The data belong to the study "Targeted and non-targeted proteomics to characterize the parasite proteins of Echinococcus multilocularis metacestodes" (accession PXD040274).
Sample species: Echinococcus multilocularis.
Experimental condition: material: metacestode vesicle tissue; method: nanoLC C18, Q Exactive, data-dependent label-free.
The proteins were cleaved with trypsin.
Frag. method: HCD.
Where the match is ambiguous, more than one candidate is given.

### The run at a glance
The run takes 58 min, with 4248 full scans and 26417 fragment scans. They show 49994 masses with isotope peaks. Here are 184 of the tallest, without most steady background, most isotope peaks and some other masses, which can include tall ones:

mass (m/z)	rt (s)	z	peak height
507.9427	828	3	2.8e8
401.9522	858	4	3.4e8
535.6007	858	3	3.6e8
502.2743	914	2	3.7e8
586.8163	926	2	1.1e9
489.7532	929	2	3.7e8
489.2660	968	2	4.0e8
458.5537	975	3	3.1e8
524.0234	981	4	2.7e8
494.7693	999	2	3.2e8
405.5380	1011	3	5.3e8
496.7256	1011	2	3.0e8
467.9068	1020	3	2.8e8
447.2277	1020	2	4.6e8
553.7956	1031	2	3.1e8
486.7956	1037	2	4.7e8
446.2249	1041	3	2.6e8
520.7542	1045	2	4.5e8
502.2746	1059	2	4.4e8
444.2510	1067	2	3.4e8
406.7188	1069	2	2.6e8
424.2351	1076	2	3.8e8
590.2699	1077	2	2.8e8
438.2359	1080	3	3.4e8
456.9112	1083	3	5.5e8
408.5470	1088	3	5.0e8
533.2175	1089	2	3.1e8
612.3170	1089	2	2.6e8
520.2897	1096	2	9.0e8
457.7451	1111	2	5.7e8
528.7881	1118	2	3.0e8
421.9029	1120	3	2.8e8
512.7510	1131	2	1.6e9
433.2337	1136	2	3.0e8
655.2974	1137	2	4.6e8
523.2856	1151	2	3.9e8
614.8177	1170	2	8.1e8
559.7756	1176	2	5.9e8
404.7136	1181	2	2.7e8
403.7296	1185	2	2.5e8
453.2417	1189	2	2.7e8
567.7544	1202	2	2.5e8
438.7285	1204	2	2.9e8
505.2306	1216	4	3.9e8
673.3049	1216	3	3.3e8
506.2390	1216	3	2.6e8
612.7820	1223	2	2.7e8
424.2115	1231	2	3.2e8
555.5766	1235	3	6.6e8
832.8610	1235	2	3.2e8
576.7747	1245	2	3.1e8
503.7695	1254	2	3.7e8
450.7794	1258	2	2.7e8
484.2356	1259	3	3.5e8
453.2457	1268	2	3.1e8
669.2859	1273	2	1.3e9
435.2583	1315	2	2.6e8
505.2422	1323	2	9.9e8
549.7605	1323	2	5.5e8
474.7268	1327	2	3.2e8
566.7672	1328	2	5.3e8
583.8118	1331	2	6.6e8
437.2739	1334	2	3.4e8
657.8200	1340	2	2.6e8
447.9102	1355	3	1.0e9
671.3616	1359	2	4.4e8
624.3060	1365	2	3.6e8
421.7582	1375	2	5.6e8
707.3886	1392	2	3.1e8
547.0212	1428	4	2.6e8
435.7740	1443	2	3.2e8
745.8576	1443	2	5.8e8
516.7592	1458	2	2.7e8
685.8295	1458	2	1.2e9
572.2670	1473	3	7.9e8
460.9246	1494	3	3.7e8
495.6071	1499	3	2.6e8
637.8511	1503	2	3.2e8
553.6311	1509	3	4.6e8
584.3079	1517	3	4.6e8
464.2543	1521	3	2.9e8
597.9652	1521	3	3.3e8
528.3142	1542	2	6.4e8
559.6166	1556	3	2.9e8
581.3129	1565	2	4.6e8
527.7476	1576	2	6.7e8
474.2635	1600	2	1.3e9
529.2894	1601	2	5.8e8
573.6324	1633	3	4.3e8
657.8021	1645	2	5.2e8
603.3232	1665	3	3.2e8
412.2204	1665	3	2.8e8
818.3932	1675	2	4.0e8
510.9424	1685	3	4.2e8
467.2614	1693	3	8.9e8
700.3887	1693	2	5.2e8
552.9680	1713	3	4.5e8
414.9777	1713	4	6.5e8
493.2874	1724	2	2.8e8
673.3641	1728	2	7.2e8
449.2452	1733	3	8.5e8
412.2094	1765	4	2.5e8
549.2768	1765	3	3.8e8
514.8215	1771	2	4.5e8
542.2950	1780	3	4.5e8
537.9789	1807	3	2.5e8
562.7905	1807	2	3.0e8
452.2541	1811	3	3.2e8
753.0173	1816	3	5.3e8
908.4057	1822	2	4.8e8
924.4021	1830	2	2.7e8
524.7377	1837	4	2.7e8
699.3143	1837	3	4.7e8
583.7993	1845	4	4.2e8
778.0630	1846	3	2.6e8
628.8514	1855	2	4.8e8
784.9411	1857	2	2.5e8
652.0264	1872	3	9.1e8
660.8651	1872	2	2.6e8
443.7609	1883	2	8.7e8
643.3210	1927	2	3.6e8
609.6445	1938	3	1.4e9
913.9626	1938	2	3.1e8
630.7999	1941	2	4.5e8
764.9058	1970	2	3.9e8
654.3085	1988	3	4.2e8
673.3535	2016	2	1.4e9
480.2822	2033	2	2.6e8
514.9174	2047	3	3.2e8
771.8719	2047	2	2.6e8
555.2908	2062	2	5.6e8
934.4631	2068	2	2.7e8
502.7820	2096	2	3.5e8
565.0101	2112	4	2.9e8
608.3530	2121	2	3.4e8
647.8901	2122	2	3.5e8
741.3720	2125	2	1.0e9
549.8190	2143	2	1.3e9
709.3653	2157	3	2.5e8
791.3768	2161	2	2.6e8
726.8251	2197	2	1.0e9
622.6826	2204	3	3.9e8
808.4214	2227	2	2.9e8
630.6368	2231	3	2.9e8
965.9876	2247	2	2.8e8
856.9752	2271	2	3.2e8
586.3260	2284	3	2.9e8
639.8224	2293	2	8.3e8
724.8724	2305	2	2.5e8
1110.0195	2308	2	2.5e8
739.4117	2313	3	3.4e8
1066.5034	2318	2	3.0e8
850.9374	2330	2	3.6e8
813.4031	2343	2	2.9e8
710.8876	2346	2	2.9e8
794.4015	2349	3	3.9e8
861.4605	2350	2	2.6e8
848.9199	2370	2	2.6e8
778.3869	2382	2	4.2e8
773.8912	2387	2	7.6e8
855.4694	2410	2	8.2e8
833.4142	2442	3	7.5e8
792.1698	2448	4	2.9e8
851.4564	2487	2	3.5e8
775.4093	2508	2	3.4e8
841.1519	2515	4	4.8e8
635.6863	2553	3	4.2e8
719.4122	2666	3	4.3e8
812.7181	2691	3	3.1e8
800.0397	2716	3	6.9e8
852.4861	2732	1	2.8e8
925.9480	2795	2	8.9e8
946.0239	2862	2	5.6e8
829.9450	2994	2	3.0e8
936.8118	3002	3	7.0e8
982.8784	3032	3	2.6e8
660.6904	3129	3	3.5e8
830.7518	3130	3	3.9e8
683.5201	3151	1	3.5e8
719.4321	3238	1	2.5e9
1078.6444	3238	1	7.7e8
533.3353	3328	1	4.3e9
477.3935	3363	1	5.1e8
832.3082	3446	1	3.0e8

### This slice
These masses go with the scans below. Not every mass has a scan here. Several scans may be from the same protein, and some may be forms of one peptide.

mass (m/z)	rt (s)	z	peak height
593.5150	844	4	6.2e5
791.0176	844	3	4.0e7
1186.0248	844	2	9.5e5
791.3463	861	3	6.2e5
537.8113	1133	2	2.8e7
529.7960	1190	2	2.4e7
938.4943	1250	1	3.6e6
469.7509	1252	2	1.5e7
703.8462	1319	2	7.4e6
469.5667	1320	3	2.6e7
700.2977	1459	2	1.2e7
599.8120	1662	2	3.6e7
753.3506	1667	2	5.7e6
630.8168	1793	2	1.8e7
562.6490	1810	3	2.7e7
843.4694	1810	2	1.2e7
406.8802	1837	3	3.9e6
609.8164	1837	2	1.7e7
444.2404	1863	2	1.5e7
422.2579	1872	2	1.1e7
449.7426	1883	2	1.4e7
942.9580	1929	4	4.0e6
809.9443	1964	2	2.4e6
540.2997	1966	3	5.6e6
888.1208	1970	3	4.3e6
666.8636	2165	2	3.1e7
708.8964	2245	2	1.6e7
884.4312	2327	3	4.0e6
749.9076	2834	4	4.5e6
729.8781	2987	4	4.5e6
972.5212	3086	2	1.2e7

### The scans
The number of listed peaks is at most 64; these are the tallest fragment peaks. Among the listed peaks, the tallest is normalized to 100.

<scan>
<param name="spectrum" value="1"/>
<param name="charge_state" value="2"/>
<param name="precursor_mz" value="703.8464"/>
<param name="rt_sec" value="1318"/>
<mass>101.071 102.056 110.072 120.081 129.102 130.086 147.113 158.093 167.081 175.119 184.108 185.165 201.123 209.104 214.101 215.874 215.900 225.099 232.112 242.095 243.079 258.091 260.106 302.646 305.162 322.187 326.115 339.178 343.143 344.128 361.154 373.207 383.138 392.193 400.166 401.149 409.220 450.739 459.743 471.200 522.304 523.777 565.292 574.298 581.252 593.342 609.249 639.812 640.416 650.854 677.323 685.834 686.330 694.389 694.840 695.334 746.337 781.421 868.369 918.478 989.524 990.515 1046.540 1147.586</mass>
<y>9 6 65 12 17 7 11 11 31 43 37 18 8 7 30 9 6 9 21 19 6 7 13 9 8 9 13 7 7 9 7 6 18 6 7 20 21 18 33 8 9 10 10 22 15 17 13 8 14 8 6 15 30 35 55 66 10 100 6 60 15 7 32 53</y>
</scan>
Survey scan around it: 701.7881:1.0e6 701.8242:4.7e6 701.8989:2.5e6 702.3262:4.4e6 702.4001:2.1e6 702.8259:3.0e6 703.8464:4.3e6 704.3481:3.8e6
Fragment assignments: 175.119 (y1+ +R), 322.187 (y2+ +F), 409.220 (y3+ +S), 522.304 (y4+ +L), 593.342 (y5+ +A), 694.389 (y6+ +T), 781.421 (y7+ +S), 918.478 (y8+ +H), 459.743 (y8++), 989.524 (y9+ +A), 1046.540 (y10+ +G), 523.777 (y10++), 1147.586 (y11+ +T), 574.298 (y11++), 639.812 (y12++ +M), 260.106 (b2+ +QM), 361.154 (b3+ +T), 158.093 (y1-NH3+), 305.162 (y2-NH3+), 392.193 (y3-NH3+), 450.739 (y8-H2O++), 565.292 (y11-H2O++), 242.095 (b2-H2O+), 243.079 (b2-NH3+), 343.143 (b3-H2O+), 344.128 (b3-NH3+), 400.166 (b4-H2O+), 401.149 (b4-NH3+), 471.200 (b5-H2O+), 609.249 (b6-NH3+), 868.369 (b9-NH3+), 101.071 (a1+), 232.112 (a2+), 694.840 (precursor-H2O++), 695.334 (precursor-NH3++), 201.123 (LS internal), 209.104 (AH internal), 225.099 (HS internal), 373.207 (STAL internal), 110.072 (imm. H), 120.081 (imm. F)
Top candidate: QMTGAHSTALSFR (confident, 99%)
Source protein: FERM domain containing protein 3 (EmuJ_000890800, A0A068YG04)

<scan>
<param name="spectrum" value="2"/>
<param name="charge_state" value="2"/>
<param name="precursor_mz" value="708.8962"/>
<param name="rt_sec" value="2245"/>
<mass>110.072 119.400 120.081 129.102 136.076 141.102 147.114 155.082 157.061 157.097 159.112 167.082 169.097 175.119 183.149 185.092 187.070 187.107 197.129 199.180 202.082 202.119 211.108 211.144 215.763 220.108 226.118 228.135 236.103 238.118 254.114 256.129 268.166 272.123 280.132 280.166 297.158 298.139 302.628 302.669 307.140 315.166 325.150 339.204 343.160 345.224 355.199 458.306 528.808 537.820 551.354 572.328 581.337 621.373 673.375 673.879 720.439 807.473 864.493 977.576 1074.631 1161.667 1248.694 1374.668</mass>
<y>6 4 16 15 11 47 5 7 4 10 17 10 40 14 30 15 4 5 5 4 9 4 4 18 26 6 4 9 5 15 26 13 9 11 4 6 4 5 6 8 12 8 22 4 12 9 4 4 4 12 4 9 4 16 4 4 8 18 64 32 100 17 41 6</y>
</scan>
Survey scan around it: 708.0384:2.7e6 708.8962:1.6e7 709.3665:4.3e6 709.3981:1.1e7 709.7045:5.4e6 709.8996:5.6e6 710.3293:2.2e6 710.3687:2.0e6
Fragment assignments: 175.119 (y1+ +R), 345.224 (y3+ +GL), 458.306 (y4+ +L), 621.373 (y5+ +Y), 720.439 (y6+ +V), 807.473 (y7+ +S), 864.493 (y8+ +G), 977.576 (y9+ +L), 1074.631 (y10+ +P), 537.820 (y10++), 1161.667 (y11+ +S), 581.337 (y11++), 1248.694 (y12+ +S), 673.375 (y13++ +P), 169.097 (b2+ +AP), 256.129 (b3+ +S), 343.160 (b4+ +S), 528.808 (y10-H2O++), 572.328 (y11-H2O++), 238.118 (b3-H2O+), 325.150 (b4-H2O+), 141.102 (a2+), 228.135 (a3+), 315.166 (a4+), 157.097 (PS-CO internal), 159.112 (SV-CO internal), 167.082 (PS-H2O internal), 183.149 (PL-CO internal), 185.092 (PS internal), 187.107 (SV internal), 211.144 (PL internal), 254.114 (PSS-H2O internal), 268.166 (PLG internal), 272.123 (PSS internal), 355.199 (SPLG internal), 136.076 (imm. Y), 673.879 (y13++ M+1)
Top candidate: APSSPLGSVYLGLR (confident, 99%)
Source protein: FERM domain containing protein 3 (EmuJ_000890800, A0A068YG04)

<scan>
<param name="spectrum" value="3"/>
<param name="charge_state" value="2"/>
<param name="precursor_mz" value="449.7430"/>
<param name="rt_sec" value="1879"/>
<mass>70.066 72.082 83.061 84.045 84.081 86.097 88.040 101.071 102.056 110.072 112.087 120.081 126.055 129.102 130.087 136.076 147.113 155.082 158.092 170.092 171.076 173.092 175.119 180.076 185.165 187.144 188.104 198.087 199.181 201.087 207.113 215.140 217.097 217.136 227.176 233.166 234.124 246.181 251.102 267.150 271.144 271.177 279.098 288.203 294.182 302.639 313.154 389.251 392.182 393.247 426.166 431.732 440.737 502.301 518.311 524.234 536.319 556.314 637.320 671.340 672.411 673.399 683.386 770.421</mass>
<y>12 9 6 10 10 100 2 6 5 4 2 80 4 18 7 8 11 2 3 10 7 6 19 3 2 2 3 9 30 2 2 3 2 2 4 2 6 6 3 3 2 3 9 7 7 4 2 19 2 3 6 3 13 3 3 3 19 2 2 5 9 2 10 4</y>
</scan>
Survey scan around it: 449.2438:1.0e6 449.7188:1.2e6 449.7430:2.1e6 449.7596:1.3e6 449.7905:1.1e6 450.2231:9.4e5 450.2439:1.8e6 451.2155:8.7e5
Fragment assignments: 175.119 (y1+ +R), 288.203 (y2+ +L), 389.251 (y3+ +T), 536.319 (y4+ +F), 683.386 (y5+ +F), 770.421 (y6+ +S), 158.092 (y1-NH3+), 271.177 (y2-NH3+), 518.311 (y4-H2O+), 198.087 (b2-H2O+), 101.071 (a1+), 188.104 (a2+), 440.737 (precursor-H2O++), 187.144 (TL-CO internal), 215.140 (TL internal), 84.045 (imm. Q-NH3), 86.097 (imm. L/I), 112.087 (imm. R-NH3), 120.081 (imm. F)
Top candidate: QSFFTLR (confident, 99%)
Source protein: FERM domain containing protein 3 (EmuJ_000890800, A0A068YG04)

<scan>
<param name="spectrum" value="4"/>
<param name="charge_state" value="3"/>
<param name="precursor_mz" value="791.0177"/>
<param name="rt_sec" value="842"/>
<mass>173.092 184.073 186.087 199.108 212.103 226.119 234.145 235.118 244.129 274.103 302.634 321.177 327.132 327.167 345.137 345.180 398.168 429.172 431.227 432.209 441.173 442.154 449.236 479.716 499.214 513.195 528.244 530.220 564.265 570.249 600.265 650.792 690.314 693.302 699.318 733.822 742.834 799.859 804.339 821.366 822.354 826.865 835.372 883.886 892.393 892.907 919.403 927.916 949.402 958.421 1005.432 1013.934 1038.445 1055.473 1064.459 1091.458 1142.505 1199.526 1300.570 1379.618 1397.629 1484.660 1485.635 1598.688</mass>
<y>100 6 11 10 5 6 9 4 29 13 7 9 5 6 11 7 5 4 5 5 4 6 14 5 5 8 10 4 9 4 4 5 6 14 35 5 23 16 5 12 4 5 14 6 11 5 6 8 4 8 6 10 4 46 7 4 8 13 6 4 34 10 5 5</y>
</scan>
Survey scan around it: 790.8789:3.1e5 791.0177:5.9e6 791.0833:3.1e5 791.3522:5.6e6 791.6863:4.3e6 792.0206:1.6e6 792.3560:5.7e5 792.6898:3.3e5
Fragment assignments: 234.145 (y2+ +SK), 321.177 (y3+ +S), 449.236 (y4+ +Q), 564.265 (y5+ +D), 693.302 (y6+ +E), 821.366 (y7+ +Q), 958.421 (y8+ +H), 479.716 (y8++), 1055.473 (y9+ +P), 528.244 (y9++), 1142.505 (y10+ +S), 1199.526 (y11+ +G), 600.265 (y11++), 1300.570 (y12+ +T), 650.792 (y12++), 1397.629 (y13+ +P), 699.318 (y13++), 1484.660 (y14+ +S), 742.834 (y14++), 1598.688 (y15+ +N), 799.859 (y15++), 835.372 (y16++ +A), 892.393 (y17++ +N), 927.916 (y18++ +A), 1013.934 (y20++ +GD), 1064.459 (y21++ +T), 173.092 (b2+ +TA), 244.129 (b3+ +A), 345.180 (b4+ +T), 431.227 (y4-H2O+), 432.209 (y4-NH3+), 804.339 (y7-NH3+), 1038.445 (y9-NH3+), 1379.618 (y13-H2O+), 690.314 (y13-H2O++), 733.822 (y14-H2O++), 826.865 (y16-NH3++), 883.886 (y17-NH3++), 919.403 (y18-NH3++), 1005.432 (y20-NH3++), 1091.458 (y22-NH3++), 226.119 (b3-H2O+), 327.167 (b4-H2O+), 499.214 (b6-H2O+), 570.249 (b7-H2O+), 186.087 (AN internal), 199.108 (PT internal), 235.118 (PH internal), 274.103 (TGD internal)
Top candidate: TAATGDANANSPTGSPHQEDQSSK (confident, 99%)
Source protein: FERM domain containing protein 3 (EmuJ_000890800, A0A068YG04)

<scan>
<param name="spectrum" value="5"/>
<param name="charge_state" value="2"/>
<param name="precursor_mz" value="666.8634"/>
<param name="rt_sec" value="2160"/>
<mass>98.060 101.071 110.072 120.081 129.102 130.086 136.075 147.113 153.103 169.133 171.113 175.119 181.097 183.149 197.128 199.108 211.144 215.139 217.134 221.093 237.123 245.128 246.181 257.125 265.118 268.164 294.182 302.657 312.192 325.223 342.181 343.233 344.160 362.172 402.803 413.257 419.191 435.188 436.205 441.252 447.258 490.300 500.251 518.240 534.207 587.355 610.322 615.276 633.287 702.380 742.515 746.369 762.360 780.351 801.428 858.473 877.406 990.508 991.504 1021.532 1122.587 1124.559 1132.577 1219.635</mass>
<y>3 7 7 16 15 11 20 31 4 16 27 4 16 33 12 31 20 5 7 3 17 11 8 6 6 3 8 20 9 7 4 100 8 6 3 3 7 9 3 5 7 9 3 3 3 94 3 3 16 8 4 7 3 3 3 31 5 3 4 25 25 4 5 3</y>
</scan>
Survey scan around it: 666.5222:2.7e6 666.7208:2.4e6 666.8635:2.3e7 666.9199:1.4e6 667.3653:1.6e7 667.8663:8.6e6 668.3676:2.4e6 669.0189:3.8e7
Fragment assignments: 147.113 (y1+ +K), 246.181 (y2+ +V), 343.233 (y3+ +P), 490.300 (y4+ +F), 587.355 (y5+ +P), 702.380 (y6+ +D), 858.473 (y8+ +GV), 1021.532 (y9+ +Y), 1122.587 (y10+ +T), 1219.635 (y11+ +P), 610.322 (y11++), 211.144 (b2+ +LP), 312.192 (b3+ +T), 746.369 (b7+), 129.102 (y1-H2O+), 130.086 (y1-NH3+), 325.223 (y3-H2O+), 294.182 (b3-H2O+), 183.149 (a2+), 169.133 (PV-CO internal), 171.113 (PT-CO internal), 181.097 (PT-H2O internal), 197.128 (PV internal), 199.108 (PT internal), 217.134 (PF-CO internal), 221.093 (YG internal), 237.123 (TY-CO internal), 245.128 (PF internal), 265.118 (TY internal), 342.181 (PFP internal), 344.160 (PTY-H2O internal), 362.172 (PTY internal), 419.191 (PTYG internal), 435.188 (YGVD internal), 441.252 (PFPV internal), 633.287 (PTYGVD internal), 120.081 (imm. F), 136.075 (imm. Y)
Top candidate: LPTYGVDPFPVK (confident, 99%)
Source protein: FERM domain containing protein 3 (EmuJ_000890800, A0A068YG04)

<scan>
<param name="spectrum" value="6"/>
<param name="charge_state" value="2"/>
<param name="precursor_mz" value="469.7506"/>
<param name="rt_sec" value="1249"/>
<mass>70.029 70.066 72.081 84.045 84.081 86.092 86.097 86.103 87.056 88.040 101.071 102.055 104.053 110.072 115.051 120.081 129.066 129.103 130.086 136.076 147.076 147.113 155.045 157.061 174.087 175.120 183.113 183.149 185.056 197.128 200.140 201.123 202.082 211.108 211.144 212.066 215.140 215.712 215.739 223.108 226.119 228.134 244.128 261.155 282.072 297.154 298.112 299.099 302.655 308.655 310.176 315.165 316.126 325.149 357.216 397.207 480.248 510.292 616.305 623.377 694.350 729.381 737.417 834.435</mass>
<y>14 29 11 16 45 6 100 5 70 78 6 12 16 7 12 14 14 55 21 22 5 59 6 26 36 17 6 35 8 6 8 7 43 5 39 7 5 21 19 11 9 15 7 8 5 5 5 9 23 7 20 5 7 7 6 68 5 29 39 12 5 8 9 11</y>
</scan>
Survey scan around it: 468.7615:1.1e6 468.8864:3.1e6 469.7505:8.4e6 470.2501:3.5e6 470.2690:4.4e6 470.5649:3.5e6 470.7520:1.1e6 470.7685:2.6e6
Fragment assignments: 147.113 (y1+ +K), 310.176 (y2+ +Y), 397.207 (y3+ +S), 510.292 (y4+ +I), 623.377 (y5+ +L), 737.417 (y6+ +N), 202.082 (b2+ +NS), 316.126 (b3+ +N), 129.103 (y1-H2O+), 130.086 (y1-NH3+), 185.056 (b2-NH3+), 298.112 (b3-H2O+), 299.099 (b3-NH3+), 87.056 (a1+), 174.087 (a2+), 183.113 (IS-H2O internal), 200.140 (NL-CO internal), 201.123 (IS internal), 228.134 (NL internal), 297.154 (SNL-H2O internal), 315.165 (SNL internal), 84.081 (imm. K-NH3), 86.097 (imm. L/I), 136.076 (imm. Y)
Top candidate: NSNLISYK (confident, 99%)
Source protein: FERM domain containing protein 3 (EmuJ_000890800, A0A068YG04)

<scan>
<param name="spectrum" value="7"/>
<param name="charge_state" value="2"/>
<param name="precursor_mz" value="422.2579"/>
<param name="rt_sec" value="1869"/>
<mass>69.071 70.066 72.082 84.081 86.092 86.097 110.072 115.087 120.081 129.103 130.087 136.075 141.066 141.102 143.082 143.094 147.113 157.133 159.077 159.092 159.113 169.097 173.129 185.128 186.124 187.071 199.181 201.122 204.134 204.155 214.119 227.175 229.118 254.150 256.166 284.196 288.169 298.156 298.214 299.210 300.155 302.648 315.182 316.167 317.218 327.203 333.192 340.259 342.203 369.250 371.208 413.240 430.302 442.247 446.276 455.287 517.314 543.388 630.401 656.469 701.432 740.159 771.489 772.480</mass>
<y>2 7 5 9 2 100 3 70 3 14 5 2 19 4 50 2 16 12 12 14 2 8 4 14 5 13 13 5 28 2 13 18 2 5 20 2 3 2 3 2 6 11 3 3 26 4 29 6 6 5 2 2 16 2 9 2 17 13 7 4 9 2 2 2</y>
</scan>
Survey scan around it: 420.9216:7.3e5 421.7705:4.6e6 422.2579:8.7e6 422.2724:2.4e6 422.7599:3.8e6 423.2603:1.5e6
Fragment assignments: 147.113 (y1+ +K), 333.192 (y2+ +W), 446.276 (y3+ +L), 517.314 (y4+ +A), 630.401 (y5+ +L), 701.432 (y6+ +A), 772.480 (y7+ +A), 143.082 (b2+ +AA), 214.119 (b3+ +A), 327.203 (b4+ +L), 129.103 (y1-H2O+), 130.087 (y1-NH3+), 315.182 (y2-H2O+), 316.167 (y2-NH3+), 115.087 (a2+), 186.124 (a3+), 299.210 (a4+), 157.133 (AL-CO internal), 185.128 (AL internal), 256.166 (AAL internal), 298.214 (LAL internal), 369.250 (ALAL internal), 371.208 (ALW internal), 84.081 (imm. K-NH3), 86.097 (imm. L/I), 159.092 (imm. W)
Top candidate: AAALALWK (confident, 99%)
Source protein: FERM domain containing protein 3 (EmuJ_000890800, A0A068YG04)
Likely co-fragmented peptide: ADILILGK (2+), giving 187.071 (b2+), 204.134 (y2+), 300.155 (b3+), 317.218 (y3+), 413.240 (b4+), 430.302 (y4+), 543.388 (y5+), 656.469 (y6+)

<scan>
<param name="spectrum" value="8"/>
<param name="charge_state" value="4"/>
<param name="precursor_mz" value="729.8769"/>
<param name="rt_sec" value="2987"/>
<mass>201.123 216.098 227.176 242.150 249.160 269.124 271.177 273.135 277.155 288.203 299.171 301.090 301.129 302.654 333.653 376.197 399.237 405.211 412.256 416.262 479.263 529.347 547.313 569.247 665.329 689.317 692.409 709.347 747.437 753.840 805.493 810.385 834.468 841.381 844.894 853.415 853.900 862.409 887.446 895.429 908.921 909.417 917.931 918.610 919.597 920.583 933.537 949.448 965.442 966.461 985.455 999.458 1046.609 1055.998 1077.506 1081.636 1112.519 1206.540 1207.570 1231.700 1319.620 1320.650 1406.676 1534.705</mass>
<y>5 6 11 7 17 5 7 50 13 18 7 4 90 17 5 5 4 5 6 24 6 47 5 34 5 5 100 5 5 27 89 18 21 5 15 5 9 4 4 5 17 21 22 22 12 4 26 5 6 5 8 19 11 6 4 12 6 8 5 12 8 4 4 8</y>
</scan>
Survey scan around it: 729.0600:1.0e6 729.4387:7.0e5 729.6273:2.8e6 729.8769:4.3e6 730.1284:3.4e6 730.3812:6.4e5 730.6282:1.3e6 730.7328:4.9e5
Fragment assignments: 288.203 (y2+ +IR), 416.262 (y3+ +Q), 529.347 (y4+ +L), 692.409 (y5+ +Y), 805.493 (y6+ +L), 1081.636 (y8+ +YL), 301.129 (b2+ +HY), 569.247 (b5+ +PGN), 333.653 (b6++ +P), 965.442 (b9+ +IAD), 1112.519 (b10+ +F), 689.317 (b12++ +HQ), 753.840 (b13++ +E), 810.385 (b14++ +I), 853.900 (b15++ +S), 917.931 (b16++ +Q), 999.458 (b17++ +Y), 1055.998 (b18++ +L), 271.177 (y2-NH3+), 399.237 (y3-NH3+), 844.894 (b15-H2O++), 908.921 (b16-H2O++), 909.417 (b16-NH3++), 273.135 (a2+), 201.123 (IS internal), 216.098 (SQ internal), 227.176 (LL internal), 242.150 (LQ internal), 249.160 (YL-CO internal), 269.124 (PGN internal), 277.155 (YL internal), 405.211 (QYL internal), 479.263 (PGNPI internal)
Top candidate: HYPGNPIADFHQEISQYLLYLQIR with an M+1 precursor (confident, 99%)
Source protein: FERM domain containing protein 3 (EmuJ_000890800, A0A068YG04)

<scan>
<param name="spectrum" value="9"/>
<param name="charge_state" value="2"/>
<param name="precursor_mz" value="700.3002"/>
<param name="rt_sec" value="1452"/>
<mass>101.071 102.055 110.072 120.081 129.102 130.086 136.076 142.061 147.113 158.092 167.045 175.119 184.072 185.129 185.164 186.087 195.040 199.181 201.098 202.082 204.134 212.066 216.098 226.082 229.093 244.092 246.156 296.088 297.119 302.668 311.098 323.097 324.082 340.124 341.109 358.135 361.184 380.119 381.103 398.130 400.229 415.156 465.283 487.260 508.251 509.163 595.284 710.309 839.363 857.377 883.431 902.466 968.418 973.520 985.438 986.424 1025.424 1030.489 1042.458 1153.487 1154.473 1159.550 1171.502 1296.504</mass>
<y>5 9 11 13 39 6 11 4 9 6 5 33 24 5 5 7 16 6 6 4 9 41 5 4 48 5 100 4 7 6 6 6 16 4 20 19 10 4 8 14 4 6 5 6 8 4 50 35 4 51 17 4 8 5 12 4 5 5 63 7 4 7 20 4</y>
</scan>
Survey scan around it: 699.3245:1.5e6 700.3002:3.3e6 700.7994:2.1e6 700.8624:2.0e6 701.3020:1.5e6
Fragment assignments: 175.119 (y1+ +R), 246.156 (y2+ +A), 361.184 (y3+ +D), 508.251 (y4+ +F), 595.284 (y5+ +S), 710.309 (y6+ +D), 857.377 (y7+ +F), 985.438 (y8+ +Q), 1042.458 (y9+ +G), 1171.502 (y10+ +E), 229.093 (b2+ +NN), 358.135 (b3+ +E), 415.156 (b4+ +G), 158.092 (y1-NH3+), 839.363 (y7-H2O+), 968.418 (y8-NH3+), 1025.424 (y9-NH3+), 1153.487 (y10-H2O+), 1154.473 (y10-NH3+), 212.066 (b2-NH3+), 340.124 (b3-H2O+), 341.109 (b3-NH3+), 398.130 (b4-NH3+), 201.098 (a2+), 186.087 (GQ internal), 216.098 (NE-CO internal), 226.082 (NE-H2O internal), 244.092 (NE internal), 101.071 (imm. Q), 102.055 (imm. E), 120.081 (imm. F)
Top candidate: NNEGQFDSFDAR (confident, 99%)
Source protein: FERM domain containing protein 3 (EmuJ_000890800, A0A068YG04)

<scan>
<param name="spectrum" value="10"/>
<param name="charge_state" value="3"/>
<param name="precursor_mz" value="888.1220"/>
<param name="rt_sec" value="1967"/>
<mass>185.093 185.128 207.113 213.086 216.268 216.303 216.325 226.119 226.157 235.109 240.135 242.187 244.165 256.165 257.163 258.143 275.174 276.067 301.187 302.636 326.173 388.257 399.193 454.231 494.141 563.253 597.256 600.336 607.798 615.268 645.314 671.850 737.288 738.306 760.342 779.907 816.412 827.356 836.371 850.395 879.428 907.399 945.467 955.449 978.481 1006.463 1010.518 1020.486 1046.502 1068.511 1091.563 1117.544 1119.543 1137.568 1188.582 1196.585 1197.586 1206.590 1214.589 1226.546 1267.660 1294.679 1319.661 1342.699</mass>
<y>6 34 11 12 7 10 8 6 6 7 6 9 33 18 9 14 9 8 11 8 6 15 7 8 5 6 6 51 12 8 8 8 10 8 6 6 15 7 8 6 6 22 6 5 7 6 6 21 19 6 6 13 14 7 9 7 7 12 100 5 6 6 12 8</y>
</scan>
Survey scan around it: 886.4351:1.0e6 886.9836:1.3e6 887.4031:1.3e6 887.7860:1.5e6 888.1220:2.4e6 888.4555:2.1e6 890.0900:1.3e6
Fragment assignments: 275.174 (y2+ +QK), 388.257 (y3+ +L), 600.336 (y5+ +PD), 816.412 (y7+ +SE), 945.467 (y8+ +E), 1046.502 (y9+ +T), 1117.544 (y10+ +A), 1214.589 (y11+ +P), 607.798 (y11++), 1342.699 (y12+ +K), 671.850 (y12++), 185.128 (b2+ +LA), 645.314 (b6+), 760.342 (b7+ +D), 907.399 (b8+ +F), 1020.486 (b9+ +I), 1119.543 (b10+ +V), 1206.590 (b11+ +S), 1319.661 (b12+ +L), 1137.568 (b21++), 257.163 (y2-H2O+), 258.143 (y2-NH3+), 1196.585 (y11-H2O+), 1197.586 (y11-NH3+), 1188.582 (b11-H2O+), 1091.563 (a10+), 185.093 (PD-CO internal), 213.086 (PD internal), 226.157 (KP internal), 242.187 (LK internal), 276.067 (C(+57.02)D internal), 326.173 (PDL internal), 454.231 (PDLQ internal), 615.268 (PATESE internal)
Top candidate: LAC(+57.02)DGKDFIVSLKPATESEPDLQK with an M+1 precursor (confident, 99%)
Source protein: FERM domain containing protein 3 (EmuJ_000890800, A0A068YG04)

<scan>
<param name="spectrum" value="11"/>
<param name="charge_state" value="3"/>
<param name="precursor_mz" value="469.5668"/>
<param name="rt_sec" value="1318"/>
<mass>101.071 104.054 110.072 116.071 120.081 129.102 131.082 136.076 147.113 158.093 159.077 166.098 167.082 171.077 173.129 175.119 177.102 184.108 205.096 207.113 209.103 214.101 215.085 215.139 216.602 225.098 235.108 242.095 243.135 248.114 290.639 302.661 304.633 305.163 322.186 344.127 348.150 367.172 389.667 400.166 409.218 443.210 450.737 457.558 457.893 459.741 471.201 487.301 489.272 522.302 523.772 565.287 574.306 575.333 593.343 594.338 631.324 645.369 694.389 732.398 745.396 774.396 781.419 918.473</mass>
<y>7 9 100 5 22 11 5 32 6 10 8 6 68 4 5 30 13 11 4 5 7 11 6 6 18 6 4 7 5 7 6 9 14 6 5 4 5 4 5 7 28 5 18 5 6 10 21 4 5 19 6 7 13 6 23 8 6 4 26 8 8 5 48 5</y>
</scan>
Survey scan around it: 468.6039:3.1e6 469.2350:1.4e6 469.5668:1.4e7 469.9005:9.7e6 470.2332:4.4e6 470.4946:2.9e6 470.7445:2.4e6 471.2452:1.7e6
Same neutral mass as scan 1, at another charge and at about the same time. The peaks in common include scan 1's y3+, y4+, y5+, y6+, y7+, y8+, y8++ and y10++.
Fragment assignments: 175.119 (y1+ +R), 322.186 (y2+ +F), 409.218 (y3+ +S), 522.302 (y4+ +L), 593.343 (y5+ +A), 694.389 (y6+ +T), 781.419 (y7+ +S), 918.473 (y8+ +H), 459.741 (y8++), 523.772 (y10++ +GA), 158.093 (y1-NH3+), 305.163 (y2-NH3+), 575.333 (y5-H2O+), 450.737 (y8-H2O++), 565.287 (y11-H2O++), 242.095 (b2-H2O+), 344.127 (b3-NH3+), 400.166 (b4-H2O+), 471.201 (b5-H2O+), 304.633 (b6-H2O++), 348.150 (b7-H2O++), 101.071 (a1+), 131.082 (TG-CO internal), 159.077 (TG internal), 207.113 (SF-CO internal), 209.103 (AH internal), 225.098 (HS internal), 235.108 (SF internal), 367.172 (TGAH internal), 104.054 (imm. M), 110.072 (imm. H), 120.081 (imm. F)
Top candidate: QMTGAHSTALSFR (confident, 99%)
Source protein: FERM domain containing protein 3 (EmuJ_000890800, A0A068YG04)

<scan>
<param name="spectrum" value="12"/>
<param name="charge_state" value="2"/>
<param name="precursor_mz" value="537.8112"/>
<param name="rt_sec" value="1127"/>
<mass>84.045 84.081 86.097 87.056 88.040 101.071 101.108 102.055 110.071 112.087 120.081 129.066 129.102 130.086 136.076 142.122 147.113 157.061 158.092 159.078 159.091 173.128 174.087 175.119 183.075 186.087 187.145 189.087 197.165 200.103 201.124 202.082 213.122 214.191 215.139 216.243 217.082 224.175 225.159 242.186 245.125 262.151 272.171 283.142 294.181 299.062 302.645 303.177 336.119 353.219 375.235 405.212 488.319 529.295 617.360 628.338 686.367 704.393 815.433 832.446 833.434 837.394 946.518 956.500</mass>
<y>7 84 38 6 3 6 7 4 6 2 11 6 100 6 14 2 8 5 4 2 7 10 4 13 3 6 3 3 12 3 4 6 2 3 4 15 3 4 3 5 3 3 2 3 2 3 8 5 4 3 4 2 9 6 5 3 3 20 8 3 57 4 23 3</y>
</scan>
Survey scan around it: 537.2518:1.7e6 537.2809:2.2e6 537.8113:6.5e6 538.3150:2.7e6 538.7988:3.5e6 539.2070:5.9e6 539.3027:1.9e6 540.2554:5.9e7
Fragment assignments: 175.119 (y1+ +R), 262.151 (y2+ +S), 375.235 (y3+ +I), 488.319 (y4+ +I), 617.360 (y5+ +E), 704.393 (y6+ +S), 833.434 (y7+ +E), 946.518 (y8+ +I), 242.186 (b2+ +KI), 158.092 (y1-NH3+), 245.125 (y2-NH3+), 224.175 (b2-H2O+), 225.159 (b2-NH3+), 353.219 (b3-H2O+), 101.108 (a1+), 214.191 (a2+), 529.295 (precursor-NH3++), 84.045 (imm. E-H2O), 84.081 (imm. K-NH3), 86.097 (imm. L/I), 102.055 (imm. E), 112.087 (imm. R-NH3)
Top candidate: KIESEIISR (confident, 99%)
Source protein: FERM domain containing protein 3 (EmuJ_000890800, A0A068YG04)

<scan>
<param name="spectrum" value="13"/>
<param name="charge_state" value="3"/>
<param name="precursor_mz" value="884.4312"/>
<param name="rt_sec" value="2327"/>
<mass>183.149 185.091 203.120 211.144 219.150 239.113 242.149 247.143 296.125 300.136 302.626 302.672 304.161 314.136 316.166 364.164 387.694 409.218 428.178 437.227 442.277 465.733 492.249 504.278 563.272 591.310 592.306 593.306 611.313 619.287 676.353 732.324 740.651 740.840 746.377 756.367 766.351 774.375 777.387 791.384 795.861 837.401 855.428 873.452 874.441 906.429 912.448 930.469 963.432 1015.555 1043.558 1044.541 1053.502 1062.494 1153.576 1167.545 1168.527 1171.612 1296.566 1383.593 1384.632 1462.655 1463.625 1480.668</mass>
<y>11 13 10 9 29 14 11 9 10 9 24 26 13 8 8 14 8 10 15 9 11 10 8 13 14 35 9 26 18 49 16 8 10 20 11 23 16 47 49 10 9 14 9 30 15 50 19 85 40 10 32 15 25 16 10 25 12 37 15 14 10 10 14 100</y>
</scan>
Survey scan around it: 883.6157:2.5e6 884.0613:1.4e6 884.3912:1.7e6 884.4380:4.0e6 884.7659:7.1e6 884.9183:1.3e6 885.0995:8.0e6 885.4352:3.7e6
Fragment assignments: 304.161 (y2+ +ER), 504.278 (y4+ +SI), 591.310 (y5+ +S), 777.387 (y6+ +W), 906.429 (y7+ +E), 1053.502 (y8+ +F), 1167.545 (y9+ +N), 1296.566 (y10+ +E), 1480.668 (y12+ +PS), 740.840 (y12++), 239.113 (b2+ +HT), 409.218 (b4+ +GL), 611.313 (b6+ +TT), 774.375 (b7+ +Y), 387.694 (b7++), 873.452 (b8+ +V), 437.227 (b8++), 930.469 (b9+ +G), 465.733 (b9++), 1043.558 (b10+ +L), 1171.612 (b11+ +Q), 1462.655 (y12-H2O+), 1463.625 (y12-NH3+), 732.324 (y12-NH3++), 795.861 (y13-H2O++), 1062.494 (y18-H2O++), 492.249 (b5-H2O+), 593.306 (b6-H2O+), 756.367 (b7-H2O+), 855.428 (b8-H2O+), 912.448 (b9-H2O+), 791.384 (b15-NH3++), 746.377 (a7+), 1015.555 (a10+), 185.091 (PS internal), 242.149 (LQ internal), 296.125 (PSE-H2O internal), 314.136 (PSE internal), 428.178 (PSEN internal)
Top candidate: HTGLTTYVGLQPSENFEWSSIER (confident, 99%)
Source protein: FERM domain containing protein 3 (EmuJ_000890800, A0A068YG04)

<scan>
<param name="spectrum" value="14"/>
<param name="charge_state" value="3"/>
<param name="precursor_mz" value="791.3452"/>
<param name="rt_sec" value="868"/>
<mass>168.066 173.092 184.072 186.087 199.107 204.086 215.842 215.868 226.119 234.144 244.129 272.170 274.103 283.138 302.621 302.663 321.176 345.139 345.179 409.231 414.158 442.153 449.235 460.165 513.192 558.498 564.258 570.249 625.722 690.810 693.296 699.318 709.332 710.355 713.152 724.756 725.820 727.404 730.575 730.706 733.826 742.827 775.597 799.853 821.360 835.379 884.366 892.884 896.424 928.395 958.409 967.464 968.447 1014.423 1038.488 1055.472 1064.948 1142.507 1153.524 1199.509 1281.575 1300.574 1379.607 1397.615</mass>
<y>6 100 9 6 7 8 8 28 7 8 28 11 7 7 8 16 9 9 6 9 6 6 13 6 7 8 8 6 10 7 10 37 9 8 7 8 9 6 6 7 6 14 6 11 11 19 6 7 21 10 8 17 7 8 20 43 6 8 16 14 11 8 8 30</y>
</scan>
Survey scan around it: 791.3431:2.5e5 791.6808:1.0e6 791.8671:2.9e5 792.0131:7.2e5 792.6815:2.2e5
Against scan 4, this peptide measures about 0.98 Da heavier. Recurring here: scan 4's y10+, y11+, y12+, y13+, y13++, y14++, y15++ and y16++. Shifted by that mass, divided by the ion's charge: scan 4's y17++ to 892.884, y18++ to 928.395, y20++ to 1014.423, y21++ to 1064.948.
Fragment assignments: 234.144 (y2+ +SK), 321.176 (y3+ +S), 449.235 (y4+ +Q), 564.258 (y5+ +D), 693.296 (y6+ +E), 821.360 (y7+ +Q), 958.409 (y8+ +H), 1055.472 (y9+ +P), 1142.507 (y10+ +S), 1199.509 (y11+ +G), 1300.574 (y12+ +T), 1397.615 (y13+ +P), 699.318 (y13++), 742.827 (y14++ +S), 799.853 (y15++ +N), 835.379 (y16++ +A), 892.884 (y17++ +N(+0.98)), 928.395 (y18++ +A), 1014.423 (y20++ +GD), 1064.948 (y21++ +T), 173.092 (b2+ +TA), 244.129 (b3+ +A), 345.179 (b4+ +T), 1379.607 (y13-H2O+), 690.810 (y13-NH3++), 733.826 (y14-H2O++), 884.366 (y17-NH3++), 226.119 (b3-H2O+), 570.249 (b7-H2O+), 186.087 (AN internal), 199.107 (PT internal), 274.103 (TGD internal), 345.139 (ATGD internal), 460.165 (EDQS internal)
Top candidate: TAATGDAN(+0.98)ANSPTGSPHQEDQSSK (probable, 95%)
Source protein: FERM domain containing protein 3 (EmuJ_000890800, A0A068YG04)

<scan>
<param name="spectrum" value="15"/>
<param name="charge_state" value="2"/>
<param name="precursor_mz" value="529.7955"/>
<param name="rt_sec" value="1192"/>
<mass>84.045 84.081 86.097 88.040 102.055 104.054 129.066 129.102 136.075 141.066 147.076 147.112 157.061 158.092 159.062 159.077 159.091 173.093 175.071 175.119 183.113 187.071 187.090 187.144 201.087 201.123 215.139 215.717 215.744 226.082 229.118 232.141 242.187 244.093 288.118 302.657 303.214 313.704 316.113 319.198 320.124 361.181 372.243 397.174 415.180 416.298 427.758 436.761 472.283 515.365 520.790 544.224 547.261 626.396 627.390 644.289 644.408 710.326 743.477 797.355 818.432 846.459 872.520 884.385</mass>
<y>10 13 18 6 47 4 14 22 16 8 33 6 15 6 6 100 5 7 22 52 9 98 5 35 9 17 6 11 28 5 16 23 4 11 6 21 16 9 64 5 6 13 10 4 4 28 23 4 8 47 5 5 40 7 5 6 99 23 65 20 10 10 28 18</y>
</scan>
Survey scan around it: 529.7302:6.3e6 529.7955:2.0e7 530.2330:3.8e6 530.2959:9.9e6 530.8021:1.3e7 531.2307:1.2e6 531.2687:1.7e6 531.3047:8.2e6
Fragment assignments: 175.119 (y1+ +R), 303.214 (y2+ +K), 416.298 (y3+ +L), 515.365 (y4+ +V), 644.408 (y5+ +E), 743.477 (y6+ +V), 372.243 (y6++), 872.520 (y7+ +E), 436.761 (y7++), 472.283 (y8++ +A), 187.071 (b2+ +DA), 316.113 (b3+ +E), 415.180 (b4+ +V), 544.224 (b5+ +E), 158.092 (y1-NH3+), 626.396 (y5-H2O+), 313.704 (y5-H2O++), 427.758 (y7-H2O++), 397.174 (b4-H2O+), 88.040 (a1+), 159.077 (a2+), 288.118 (a3+), 520.790 (precursor-H2O++), 173.093 (AE-CO internal), 201.087 (AE internal), 201.123 (EV-CO internal), 229.118 (EV internal), 242.187 (LK internal), 84.045 (imm. E-H2O), 84.081 (imm. K-NH3), 86.097 (imm. L/I), 102.055 (imm. E)
Top candidate: DAEVEVLKR (confident, 99%)
Source protein: FERM domain containing protein 3 (EmuJ_000890800, A0A068YG04)

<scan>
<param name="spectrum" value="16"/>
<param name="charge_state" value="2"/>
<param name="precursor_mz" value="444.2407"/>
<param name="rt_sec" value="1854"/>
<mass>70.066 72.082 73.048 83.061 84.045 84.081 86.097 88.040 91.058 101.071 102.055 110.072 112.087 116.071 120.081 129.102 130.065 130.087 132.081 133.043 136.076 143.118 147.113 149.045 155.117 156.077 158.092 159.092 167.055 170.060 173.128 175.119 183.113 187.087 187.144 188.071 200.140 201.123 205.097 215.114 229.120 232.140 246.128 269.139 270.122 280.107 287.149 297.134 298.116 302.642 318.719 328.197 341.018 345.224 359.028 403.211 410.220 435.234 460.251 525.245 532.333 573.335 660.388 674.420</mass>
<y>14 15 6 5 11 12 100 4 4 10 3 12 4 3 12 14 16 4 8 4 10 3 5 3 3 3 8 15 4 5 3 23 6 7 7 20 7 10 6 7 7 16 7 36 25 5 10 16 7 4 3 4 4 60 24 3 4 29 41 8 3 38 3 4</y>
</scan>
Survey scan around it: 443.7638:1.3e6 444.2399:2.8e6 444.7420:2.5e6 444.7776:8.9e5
Fragment assignments: 175.119 (y1+ +R), 232.140 (y2+ +G), 345.224 (y3+ +L), 460.251 (y4+ +D), 573.335 (y5+ +L), 158.092 (y1-NH3+), 215.114 (y2-NH3+), 328.197 (y3-NH3+), 297.134 (b2-H2O+), 298.116 (b2-NH3+), 410.220 (b3-H2O+), 525.245 (b4-H2O+), 101.071 (a1+), 287.149 (a2+), 435.234 (precursor-H2O++), 201.123 (LD-CO internal), 229.120 (LD internal), 84.045 (imm. Q-NH3), 86.097 (imm. L/I), 88.040 (imm. D), 112.087 (imm. R-NH3), 159.092 (imm. W)
Top candidate: QWLDLGR (confident, 99%)
Source protein: FERM domain containing protein 3 (EmuJ_000890800, A0A068YG04)

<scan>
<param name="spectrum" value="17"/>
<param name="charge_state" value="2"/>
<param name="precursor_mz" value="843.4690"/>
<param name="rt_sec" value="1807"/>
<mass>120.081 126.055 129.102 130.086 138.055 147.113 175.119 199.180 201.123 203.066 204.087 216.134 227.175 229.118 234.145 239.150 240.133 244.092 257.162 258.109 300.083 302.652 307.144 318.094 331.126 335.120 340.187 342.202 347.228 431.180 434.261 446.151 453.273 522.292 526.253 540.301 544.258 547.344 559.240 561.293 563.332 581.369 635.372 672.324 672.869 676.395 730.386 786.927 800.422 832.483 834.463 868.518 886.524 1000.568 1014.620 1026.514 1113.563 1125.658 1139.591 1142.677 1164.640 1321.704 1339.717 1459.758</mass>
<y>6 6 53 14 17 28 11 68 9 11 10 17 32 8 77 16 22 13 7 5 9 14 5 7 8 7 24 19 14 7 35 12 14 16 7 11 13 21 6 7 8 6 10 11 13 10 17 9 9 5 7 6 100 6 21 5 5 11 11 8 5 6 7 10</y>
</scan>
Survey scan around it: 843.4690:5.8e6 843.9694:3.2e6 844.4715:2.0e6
Fragment assignments: 147.113 (y1+ +K), 234.145 (y2+ +S), 347.228 (y3+ +I), 434.261 (y4+ +S), 547.344 (y5+ +I), 886.524 (y8+ +PLE), 1014.620 (y9+ +K), 1142.677 (y10+ +Q), 672.869 (y12++ +SD), 1459.758 (y13+ +D), 730.386 (y13++), 786.927 (y14++ +L), 227.175 (b2+ +LL), 342.202 (b3+ +D), 544.258 (b5+ +SD), 672.324 (b6+ +Q), 800.422 (b7+ +K), 1139.591 (b10+ +PLE), 1339.717 (b12+ +IS), 129.102 (y1-H2O+), 130.086 (y1-NH3+), 216.134 (y2-H2O+), 868.518 (y8-H2O+), 1125.658 (y10-NH3+), 563.332 (y10-NH3++), 526.253 (b5-H2O+), 561.293 (b10-H2O++), 1321.704 (b12-H2O+), 199.180 (a2+), 834.463 (precursor-H2O++), 201.123 (IS internal), 203.066 (DS internal), 229.118 (LD internal), 244.092 (DQ internal), 257.162 (QK internal), 300.083 (DSD-H2O internal), 318.094 (DSD internal), 331.126 (SDQ internal), 340.187 (PLE internal), 431.180 (LDSD internal), 446.151 (DSDQ internal), 453.273 (PLEI internal), 540.301 (PLEIS internal)
Top candidate: LLDSDQKPLEISISK (confident, 99%)
Source protein: FERM domain containing protein 3 (EmuJ_000890800, A0A068YG04)

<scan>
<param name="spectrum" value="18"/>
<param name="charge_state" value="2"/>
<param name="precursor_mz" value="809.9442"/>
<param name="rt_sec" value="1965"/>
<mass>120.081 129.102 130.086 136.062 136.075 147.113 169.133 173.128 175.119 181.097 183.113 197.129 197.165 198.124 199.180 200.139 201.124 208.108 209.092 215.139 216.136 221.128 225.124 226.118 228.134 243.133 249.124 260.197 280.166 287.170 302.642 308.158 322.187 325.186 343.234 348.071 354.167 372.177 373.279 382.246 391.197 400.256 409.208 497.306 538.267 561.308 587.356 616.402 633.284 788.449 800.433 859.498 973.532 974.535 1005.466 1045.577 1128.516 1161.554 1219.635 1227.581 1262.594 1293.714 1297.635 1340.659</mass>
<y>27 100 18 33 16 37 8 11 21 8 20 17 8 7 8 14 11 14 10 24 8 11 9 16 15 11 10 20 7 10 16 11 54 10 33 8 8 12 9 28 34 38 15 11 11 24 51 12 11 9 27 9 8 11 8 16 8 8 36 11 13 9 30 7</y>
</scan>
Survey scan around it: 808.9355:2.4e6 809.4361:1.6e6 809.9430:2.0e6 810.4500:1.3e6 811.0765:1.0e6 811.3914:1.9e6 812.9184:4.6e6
Relative to scan 5, the neutral mass is about 286.16 Da heavier. Recurring here: that scan's y1+, y3+, y5+ and y11+. Moved by the same mass: that scan's b2+ to 497.306 (b5+ here).
Fragment assignments: 147.113 (y1+ +K), 343.234 (y3+ +PV), 587.356 (y5+ +PF), 1219.635 (y11+), 287.170 (b3+ +ASK), 400.256 (b4+ +L), 497.306 (b5+ +P), 129.102 (y1-H2O+), 130.086 (y1-NH3+), 382.246 (b4-H2O+), 800.433 (b8-H2O+), 633.284 (PTYGVD internal), 120.081 (imm. F), 136.075 (imm. Y)
Top candidate: ASKLPTYGVDPFPVK (probable, 85%)
Source protein: FERM domain containing protein 3 (EmuJ_000890800, A0A068YG04)

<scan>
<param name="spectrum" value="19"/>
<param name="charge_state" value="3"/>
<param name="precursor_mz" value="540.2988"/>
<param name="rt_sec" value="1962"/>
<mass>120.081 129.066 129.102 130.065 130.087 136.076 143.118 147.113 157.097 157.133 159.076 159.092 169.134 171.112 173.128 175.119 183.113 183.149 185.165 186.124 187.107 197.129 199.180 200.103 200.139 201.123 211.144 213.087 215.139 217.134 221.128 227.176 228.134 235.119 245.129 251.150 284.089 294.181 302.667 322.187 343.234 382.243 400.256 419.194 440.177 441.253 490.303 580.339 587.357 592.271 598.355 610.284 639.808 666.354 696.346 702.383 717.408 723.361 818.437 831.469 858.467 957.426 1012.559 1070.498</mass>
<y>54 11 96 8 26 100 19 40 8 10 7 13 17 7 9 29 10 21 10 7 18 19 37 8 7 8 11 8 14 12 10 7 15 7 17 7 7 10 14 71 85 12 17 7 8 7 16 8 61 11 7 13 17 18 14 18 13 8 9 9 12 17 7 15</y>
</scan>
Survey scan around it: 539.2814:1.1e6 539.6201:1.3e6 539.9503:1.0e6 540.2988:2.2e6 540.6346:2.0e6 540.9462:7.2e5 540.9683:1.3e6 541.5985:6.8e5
The same neutral mass as scan 18, at another charge and at about the same time. Recurring here: that scan's b4+, y1+, y3+ and y5+.
Fragment assignments: 147.113 (y1+ +K), 343.234 (y3+ +PV), 490.303 (y4+ +F), 587.357 (y5+ +P), 294.181 (y5++), 702.383 (y6+ +D), 858.467 (y8+ +GV), 159.076 (b2+ +AS), 400.256 (b4+ +KL), 598.355 (b6+ +PT), 818.437 (b8+ +YG), 129.102 (y1-H2O+), 130.087 (y1-NH3+), 382.243 (b4-H2O+), 580.339 (b6-H2O+), 419.194 (PTYG internal), 441.253 (PFPV internal), 120.081 (imm. F), 136.076 (imm. Y)
Top candidate: ASKLPTYGVDPFPVK (confident, 99%)
Source protein: FERM domain containing protein 3 (EmuJ_000890800, A0A068YG04)

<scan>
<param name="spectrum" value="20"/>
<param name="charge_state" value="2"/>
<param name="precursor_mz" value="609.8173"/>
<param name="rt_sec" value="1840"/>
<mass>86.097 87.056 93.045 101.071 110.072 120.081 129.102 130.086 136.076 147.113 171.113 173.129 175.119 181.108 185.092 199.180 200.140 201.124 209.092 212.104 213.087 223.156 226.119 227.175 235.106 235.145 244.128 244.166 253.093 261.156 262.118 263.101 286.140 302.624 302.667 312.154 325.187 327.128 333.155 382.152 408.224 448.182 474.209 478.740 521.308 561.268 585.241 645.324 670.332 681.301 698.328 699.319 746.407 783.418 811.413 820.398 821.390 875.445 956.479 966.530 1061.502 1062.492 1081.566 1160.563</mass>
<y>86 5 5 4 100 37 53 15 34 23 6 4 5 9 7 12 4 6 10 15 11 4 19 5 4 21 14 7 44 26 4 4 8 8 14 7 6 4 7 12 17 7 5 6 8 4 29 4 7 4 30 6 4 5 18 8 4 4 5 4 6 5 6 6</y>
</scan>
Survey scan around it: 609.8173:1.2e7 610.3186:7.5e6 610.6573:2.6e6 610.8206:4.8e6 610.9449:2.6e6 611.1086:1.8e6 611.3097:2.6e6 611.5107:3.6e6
Fragment assignments: 147.113 (y1+ +K), 261.156 (y2+ +N), 408.224 (y3+ +F), 521.308 (y4+ +L), 1081.566 (y9+), 253.093 (b2+ +HD), 585.241 (b5+ +FGQ), 698.328 (b6+ +I), 811.413 (b7+ +L), 129.102 (y1-H2O+), 130.086 (y1-NH3+), 244.128 (y2-NH3+), 382.152 (b3-H2O+), 681.301 (b6-NH3+), 670.332 (a6+), 783.418 (a7+), 199.180 (IL-CO internal), 227.175 (IL internal), 235.106 (DF-CO internal), 262.118 (FN internal), 263.101 (DF internal), 333.155 (FGQ internal), 448.182 (DFGQ internal), 86.097 (imm. L/I), 87.056 (imm. N), 101.071 (imm. Q), 110.072 (imm. H), 120.081 (imm. F)
Top candidate: HDFGQILFNK (confident, 99%)
Source protein: FERM domain containing protein 3 (EmuJ_000890800, A0A068YG04)

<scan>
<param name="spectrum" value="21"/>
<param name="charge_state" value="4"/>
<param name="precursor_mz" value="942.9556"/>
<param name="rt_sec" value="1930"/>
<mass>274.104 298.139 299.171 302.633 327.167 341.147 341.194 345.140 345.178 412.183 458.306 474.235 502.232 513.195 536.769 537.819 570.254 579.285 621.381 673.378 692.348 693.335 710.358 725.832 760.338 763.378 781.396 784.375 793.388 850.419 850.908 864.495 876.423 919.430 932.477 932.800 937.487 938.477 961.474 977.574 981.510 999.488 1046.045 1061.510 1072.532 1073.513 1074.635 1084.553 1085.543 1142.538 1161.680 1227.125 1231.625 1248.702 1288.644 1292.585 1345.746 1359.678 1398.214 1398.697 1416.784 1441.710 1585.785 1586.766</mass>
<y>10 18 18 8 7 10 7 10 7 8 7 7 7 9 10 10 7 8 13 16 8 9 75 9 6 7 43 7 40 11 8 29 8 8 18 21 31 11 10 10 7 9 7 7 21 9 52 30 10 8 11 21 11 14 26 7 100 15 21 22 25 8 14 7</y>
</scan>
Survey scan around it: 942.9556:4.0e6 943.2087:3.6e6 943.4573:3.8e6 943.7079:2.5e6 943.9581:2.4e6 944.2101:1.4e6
Against scan 4, the neutral mass is about 1397.76 Da heavier. Recurring here: that scan's b4+. Shifted by that mass, divided by the ion's charge: that scan's y9++ to 1227.125 (y23++ here), y13++ to 1398.214 (y27++ here), y14++ to 1441.710 (y28++ here).
Fragment assignments: 458.306 (y4+), 621.381 (y5+ +Y), 864.495 (y8+ +GSV), 977.574 (y9+ +L), 1074.635 (y10+ +P), 537.819 (y10++), 1161.680 (y11+ +S), 1248.702 (y12+ +S), 1345.746 (y13+ +P), 673.378 (y13++), 1416.784 (y14+ +A), 981.510 (y19++), 1046.045 (y20++ +E), 1227.125 (y23++ +PHQ), 1398.214 (y27++), 932.477 (y27+++), 1441.710 (y28++ +S), 961.474 (y28+++), 999.488 (y29+++ +N), 345.178 (b4+), 327.167 (b4-H2O+), 570.254 (b7-H2O+), 274.104 (TGD internal), 345.140 (ATGD internal)
Top candidate: TAATGDANANSPTGSPHQEDQSSKAPSSPLGSVYLGLR (probable, 90%)
Source protein: FERM domain containing protein 3 (EmuJ_000890800, A0A068YG04)

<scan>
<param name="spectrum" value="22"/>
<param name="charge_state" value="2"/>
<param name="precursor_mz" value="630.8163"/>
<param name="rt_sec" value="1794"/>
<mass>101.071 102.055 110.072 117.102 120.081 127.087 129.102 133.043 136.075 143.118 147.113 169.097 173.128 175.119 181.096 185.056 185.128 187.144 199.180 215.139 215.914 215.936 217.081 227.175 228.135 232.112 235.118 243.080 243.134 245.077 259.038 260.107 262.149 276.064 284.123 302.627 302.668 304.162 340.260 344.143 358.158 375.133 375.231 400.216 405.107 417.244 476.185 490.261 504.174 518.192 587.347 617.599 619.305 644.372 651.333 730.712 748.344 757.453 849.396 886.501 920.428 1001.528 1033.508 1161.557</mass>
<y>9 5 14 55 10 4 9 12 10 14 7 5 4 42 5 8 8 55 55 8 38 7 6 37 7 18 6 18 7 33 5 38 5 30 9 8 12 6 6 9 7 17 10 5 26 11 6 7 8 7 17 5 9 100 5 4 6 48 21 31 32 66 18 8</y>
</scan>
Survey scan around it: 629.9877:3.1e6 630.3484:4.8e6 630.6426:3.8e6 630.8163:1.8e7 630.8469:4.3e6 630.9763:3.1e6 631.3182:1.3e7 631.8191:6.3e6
Fragment assignments: 175.119 (y1+ +R), 304.162 (y2+ +E), 417.244 (y3+ +I), 587.347 (y5+ +GI), 644.372 (y6+ +G), 757.453 (y7+ +L), 886.501 (y8+ +E), 1001.528 (y9+ +D), 1161.557 (y10+ +C(+57.02)), 260.107 (b2+ +VC(+57.02)), 375.133 (b3+ +D), 504.174 (b4+ +E), 400.216 (y3-NH3+), 232.112 (a2+), 228.135 (LGG internal), 358.158 (DEL internal), 405.107 (C(+57.02)DE internal), 518.192 (C(+57.02)DEL internal), 102.055 (imm. E), 133.043 (imm. C(cam))
Top candidate: VC(+57.02)DELGGIIER (confident, 99%)
Source protein: FERM domain containing protein 3 (EmuJ_000890800, A0A068YG04)

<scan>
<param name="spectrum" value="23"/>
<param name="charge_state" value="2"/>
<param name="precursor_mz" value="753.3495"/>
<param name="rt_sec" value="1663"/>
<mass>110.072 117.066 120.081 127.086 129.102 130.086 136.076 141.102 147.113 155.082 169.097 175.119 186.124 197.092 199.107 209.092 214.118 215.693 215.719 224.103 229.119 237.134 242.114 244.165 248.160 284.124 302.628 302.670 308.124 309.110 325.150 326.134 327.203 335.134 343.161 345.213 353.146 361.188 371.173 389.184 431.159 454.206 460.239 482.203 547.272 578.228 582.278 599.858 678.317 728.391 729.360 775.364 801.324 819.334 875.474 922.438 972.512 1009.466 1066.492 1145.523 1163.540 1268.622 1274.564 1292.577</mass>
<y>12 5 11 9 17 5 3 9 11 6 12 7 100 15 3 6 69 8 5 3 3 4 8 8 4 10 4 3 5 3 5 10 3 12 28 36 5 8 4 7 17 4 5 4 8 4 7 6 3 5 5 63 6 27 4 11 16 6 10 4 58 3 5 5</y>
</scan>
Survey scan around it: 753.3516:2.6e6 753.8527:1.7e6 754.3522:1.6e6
Fragment assignments: 147.113 (y1+ +K), 248.160 (y2+ +T), 345.213 (y3+ +P), 460.239 (y4+ +D), 547.272 (y5+ +S), 678.317 (y6+ +M), 775.364 (y7+ +P), 922.438 (y8+ +F), 1009.466 (y9+ +S), 1066.492 (y10+ +G), 1163.540 (y11+ +P), 582.278 (y11++), 1292.577 (y12+ +E), 214.118 (b2+ +NV), 343.161 (b3+ +E), 129.102 (y1-H2O+), 130.086 (y1-NH3+), 327.203 (y3-H2O+), 1145.523 (y11-H2O+), 1274.564 (y12-H2O+), 197.092 (b2-NH3+), 325.150 (b3-H2O+), 326.134 (b3-NH3+), 186.124 (a2+), 127.086 (PG-CO internal), 155.082 (PG internal), 199.107 (PT internal), 224.103 (PGS-H2O internal), 229.119 (VE internal), 242.114 (PGS internal), 284.124 (EPG internal), 389.184 (PGSF internal), 431.159 (PMSD internal), 120.081 (imm. F)
Top candidate: NVEPGSFPMSDPTK (confident, 99%)
Source protein: FERM domain containing protein 3 (EmuJ_000890800, A0A068YG04)

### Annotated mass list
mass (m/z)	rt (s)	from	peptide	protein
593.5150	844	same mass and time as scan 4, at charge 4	TAATGDANANSPTGSPHQEDQSSK	FERM domain containing protein 3 (A0A068YG04)
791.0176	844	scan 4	TAATGDANANSPTGSPHQEDQSSK	FERM domain containing protein 3 (A0A068YG04)
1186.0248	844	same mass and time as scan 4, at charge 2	TAATGDANANSPTGSPHQEDQSSK	FERM domain containing protein 3 (A0A068YG04)
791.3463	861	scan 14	TAATGDAN(+0.98)ANSPTGSPHQEDQSSK	FERM domain containing protein 3 (A0A068YG04)
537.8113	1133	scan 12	KIESEIISR	FERM domain containing protein 3 (A0A068YG04)
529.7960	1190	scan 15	DAEVEVLKR	FERM domain containing protein 3 (A0A068YG04)
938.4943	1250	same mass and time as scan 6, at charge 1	NSNLISYK	FERM domain containing protein 3 (A0A068YG04)
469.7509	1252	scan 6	NSNLISYK	FERM domain containing protein 3 (A0A068YG04)
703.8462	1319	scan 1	QMTGAHSTALSFR	FERM domain containing protein 3 (A0A068YG04)
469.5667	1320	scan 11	QMTGAHSTALSFR	FERM domain containing protein 3 (A0A068YG04)
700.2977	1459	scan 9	NNEGQFDSFDAR	FERM domain containing protein 3 (A0A068YG04)
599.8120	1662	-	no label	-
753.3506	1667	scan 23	NVEPGSFPMSDPTK	FERM domain containing protein 3 (A0A068YG04)
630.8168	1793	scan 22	VC(+57.02)DELGGIIER	FERM domain containing protein 3 (A0A068YG04)
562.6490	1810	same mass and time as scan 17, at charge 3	LLDSDQKPLEISISK	FERM domain containing protein 3 (A0A068YG04)
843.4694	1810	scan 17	LLDSDQKPLEISISK	FERM domain containing protein 3 (A0A068YG04)
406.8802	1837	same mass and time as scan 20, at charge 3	HDFGQILFNK	FERM domain containing protein 3 (A0A068YG04)
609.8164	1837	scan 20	HDFGQILFNK	FERM domain containing protein 3 (A0A068YG04)
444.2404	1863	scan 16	QWLDLGR	FERM domain containing protein 3 (A0A068YG04)
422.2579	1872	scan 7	AAALALWK	FERM domain containing protein 3 (A0A068YG04)
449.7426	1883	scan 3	QSFFTLR	FERM domain containing protein 3 (A0A068YG04)
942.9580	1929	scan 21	TAATGDANANSPTGSPHQEDQSSKAPSSPLGSVYLGLR	FERM domain containing protein 3 (A0A068YG04)
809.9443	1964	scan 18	ASKLPTYGVDPFPVK	FERM domain containing protein 3 (A0A068YG04)
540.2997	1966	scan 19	ASKLPTYGVDPFPVK	FERM domain containing protein 3 (A0A068YG04)
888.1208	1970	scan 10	LAC(+57.02)DGKDFIVSLKPATESEPDLQK with an M+1 precursor	FERM domain containing protein 3 (A0A068YG04)
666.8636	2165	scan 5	LPTYGVDPFPVK	FERM domain containing protein 3 (A0A068YG04)
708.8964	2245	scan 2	APSSPLGSVYLGLR	FERM domain containing protein 3 (A0A068YG04)
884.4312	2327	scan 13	HTGLTTYVGLQPSENFEWSSIER	FERM domain containing protein 3 (A0A068YG04)
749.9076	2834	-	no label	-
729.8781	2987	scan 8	HYPGNPIADFHQEISQYLLYLQIR with an M+1 precursor	FERM domain containing protein 3 (A0A068YG04)
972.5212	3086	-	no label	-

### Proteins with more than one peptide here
- Scans 1, 2, 3, 4, 5, 6, 7, 8, 9, 10, 11, 12, 13, 14, 15, 16, 17, 18, 19, 20, 21, 22 and 23: 20 peptides of FERM domain containing protein 3 (EmuJ_000890800, A0A068YG04). These scans cover residues 39-46, 49-84, 99-105, 110-122, 125-148, 213-221, 232-255, 274-358, 398-405, 411-417, 474-485 and 494-507 of its 760 residues.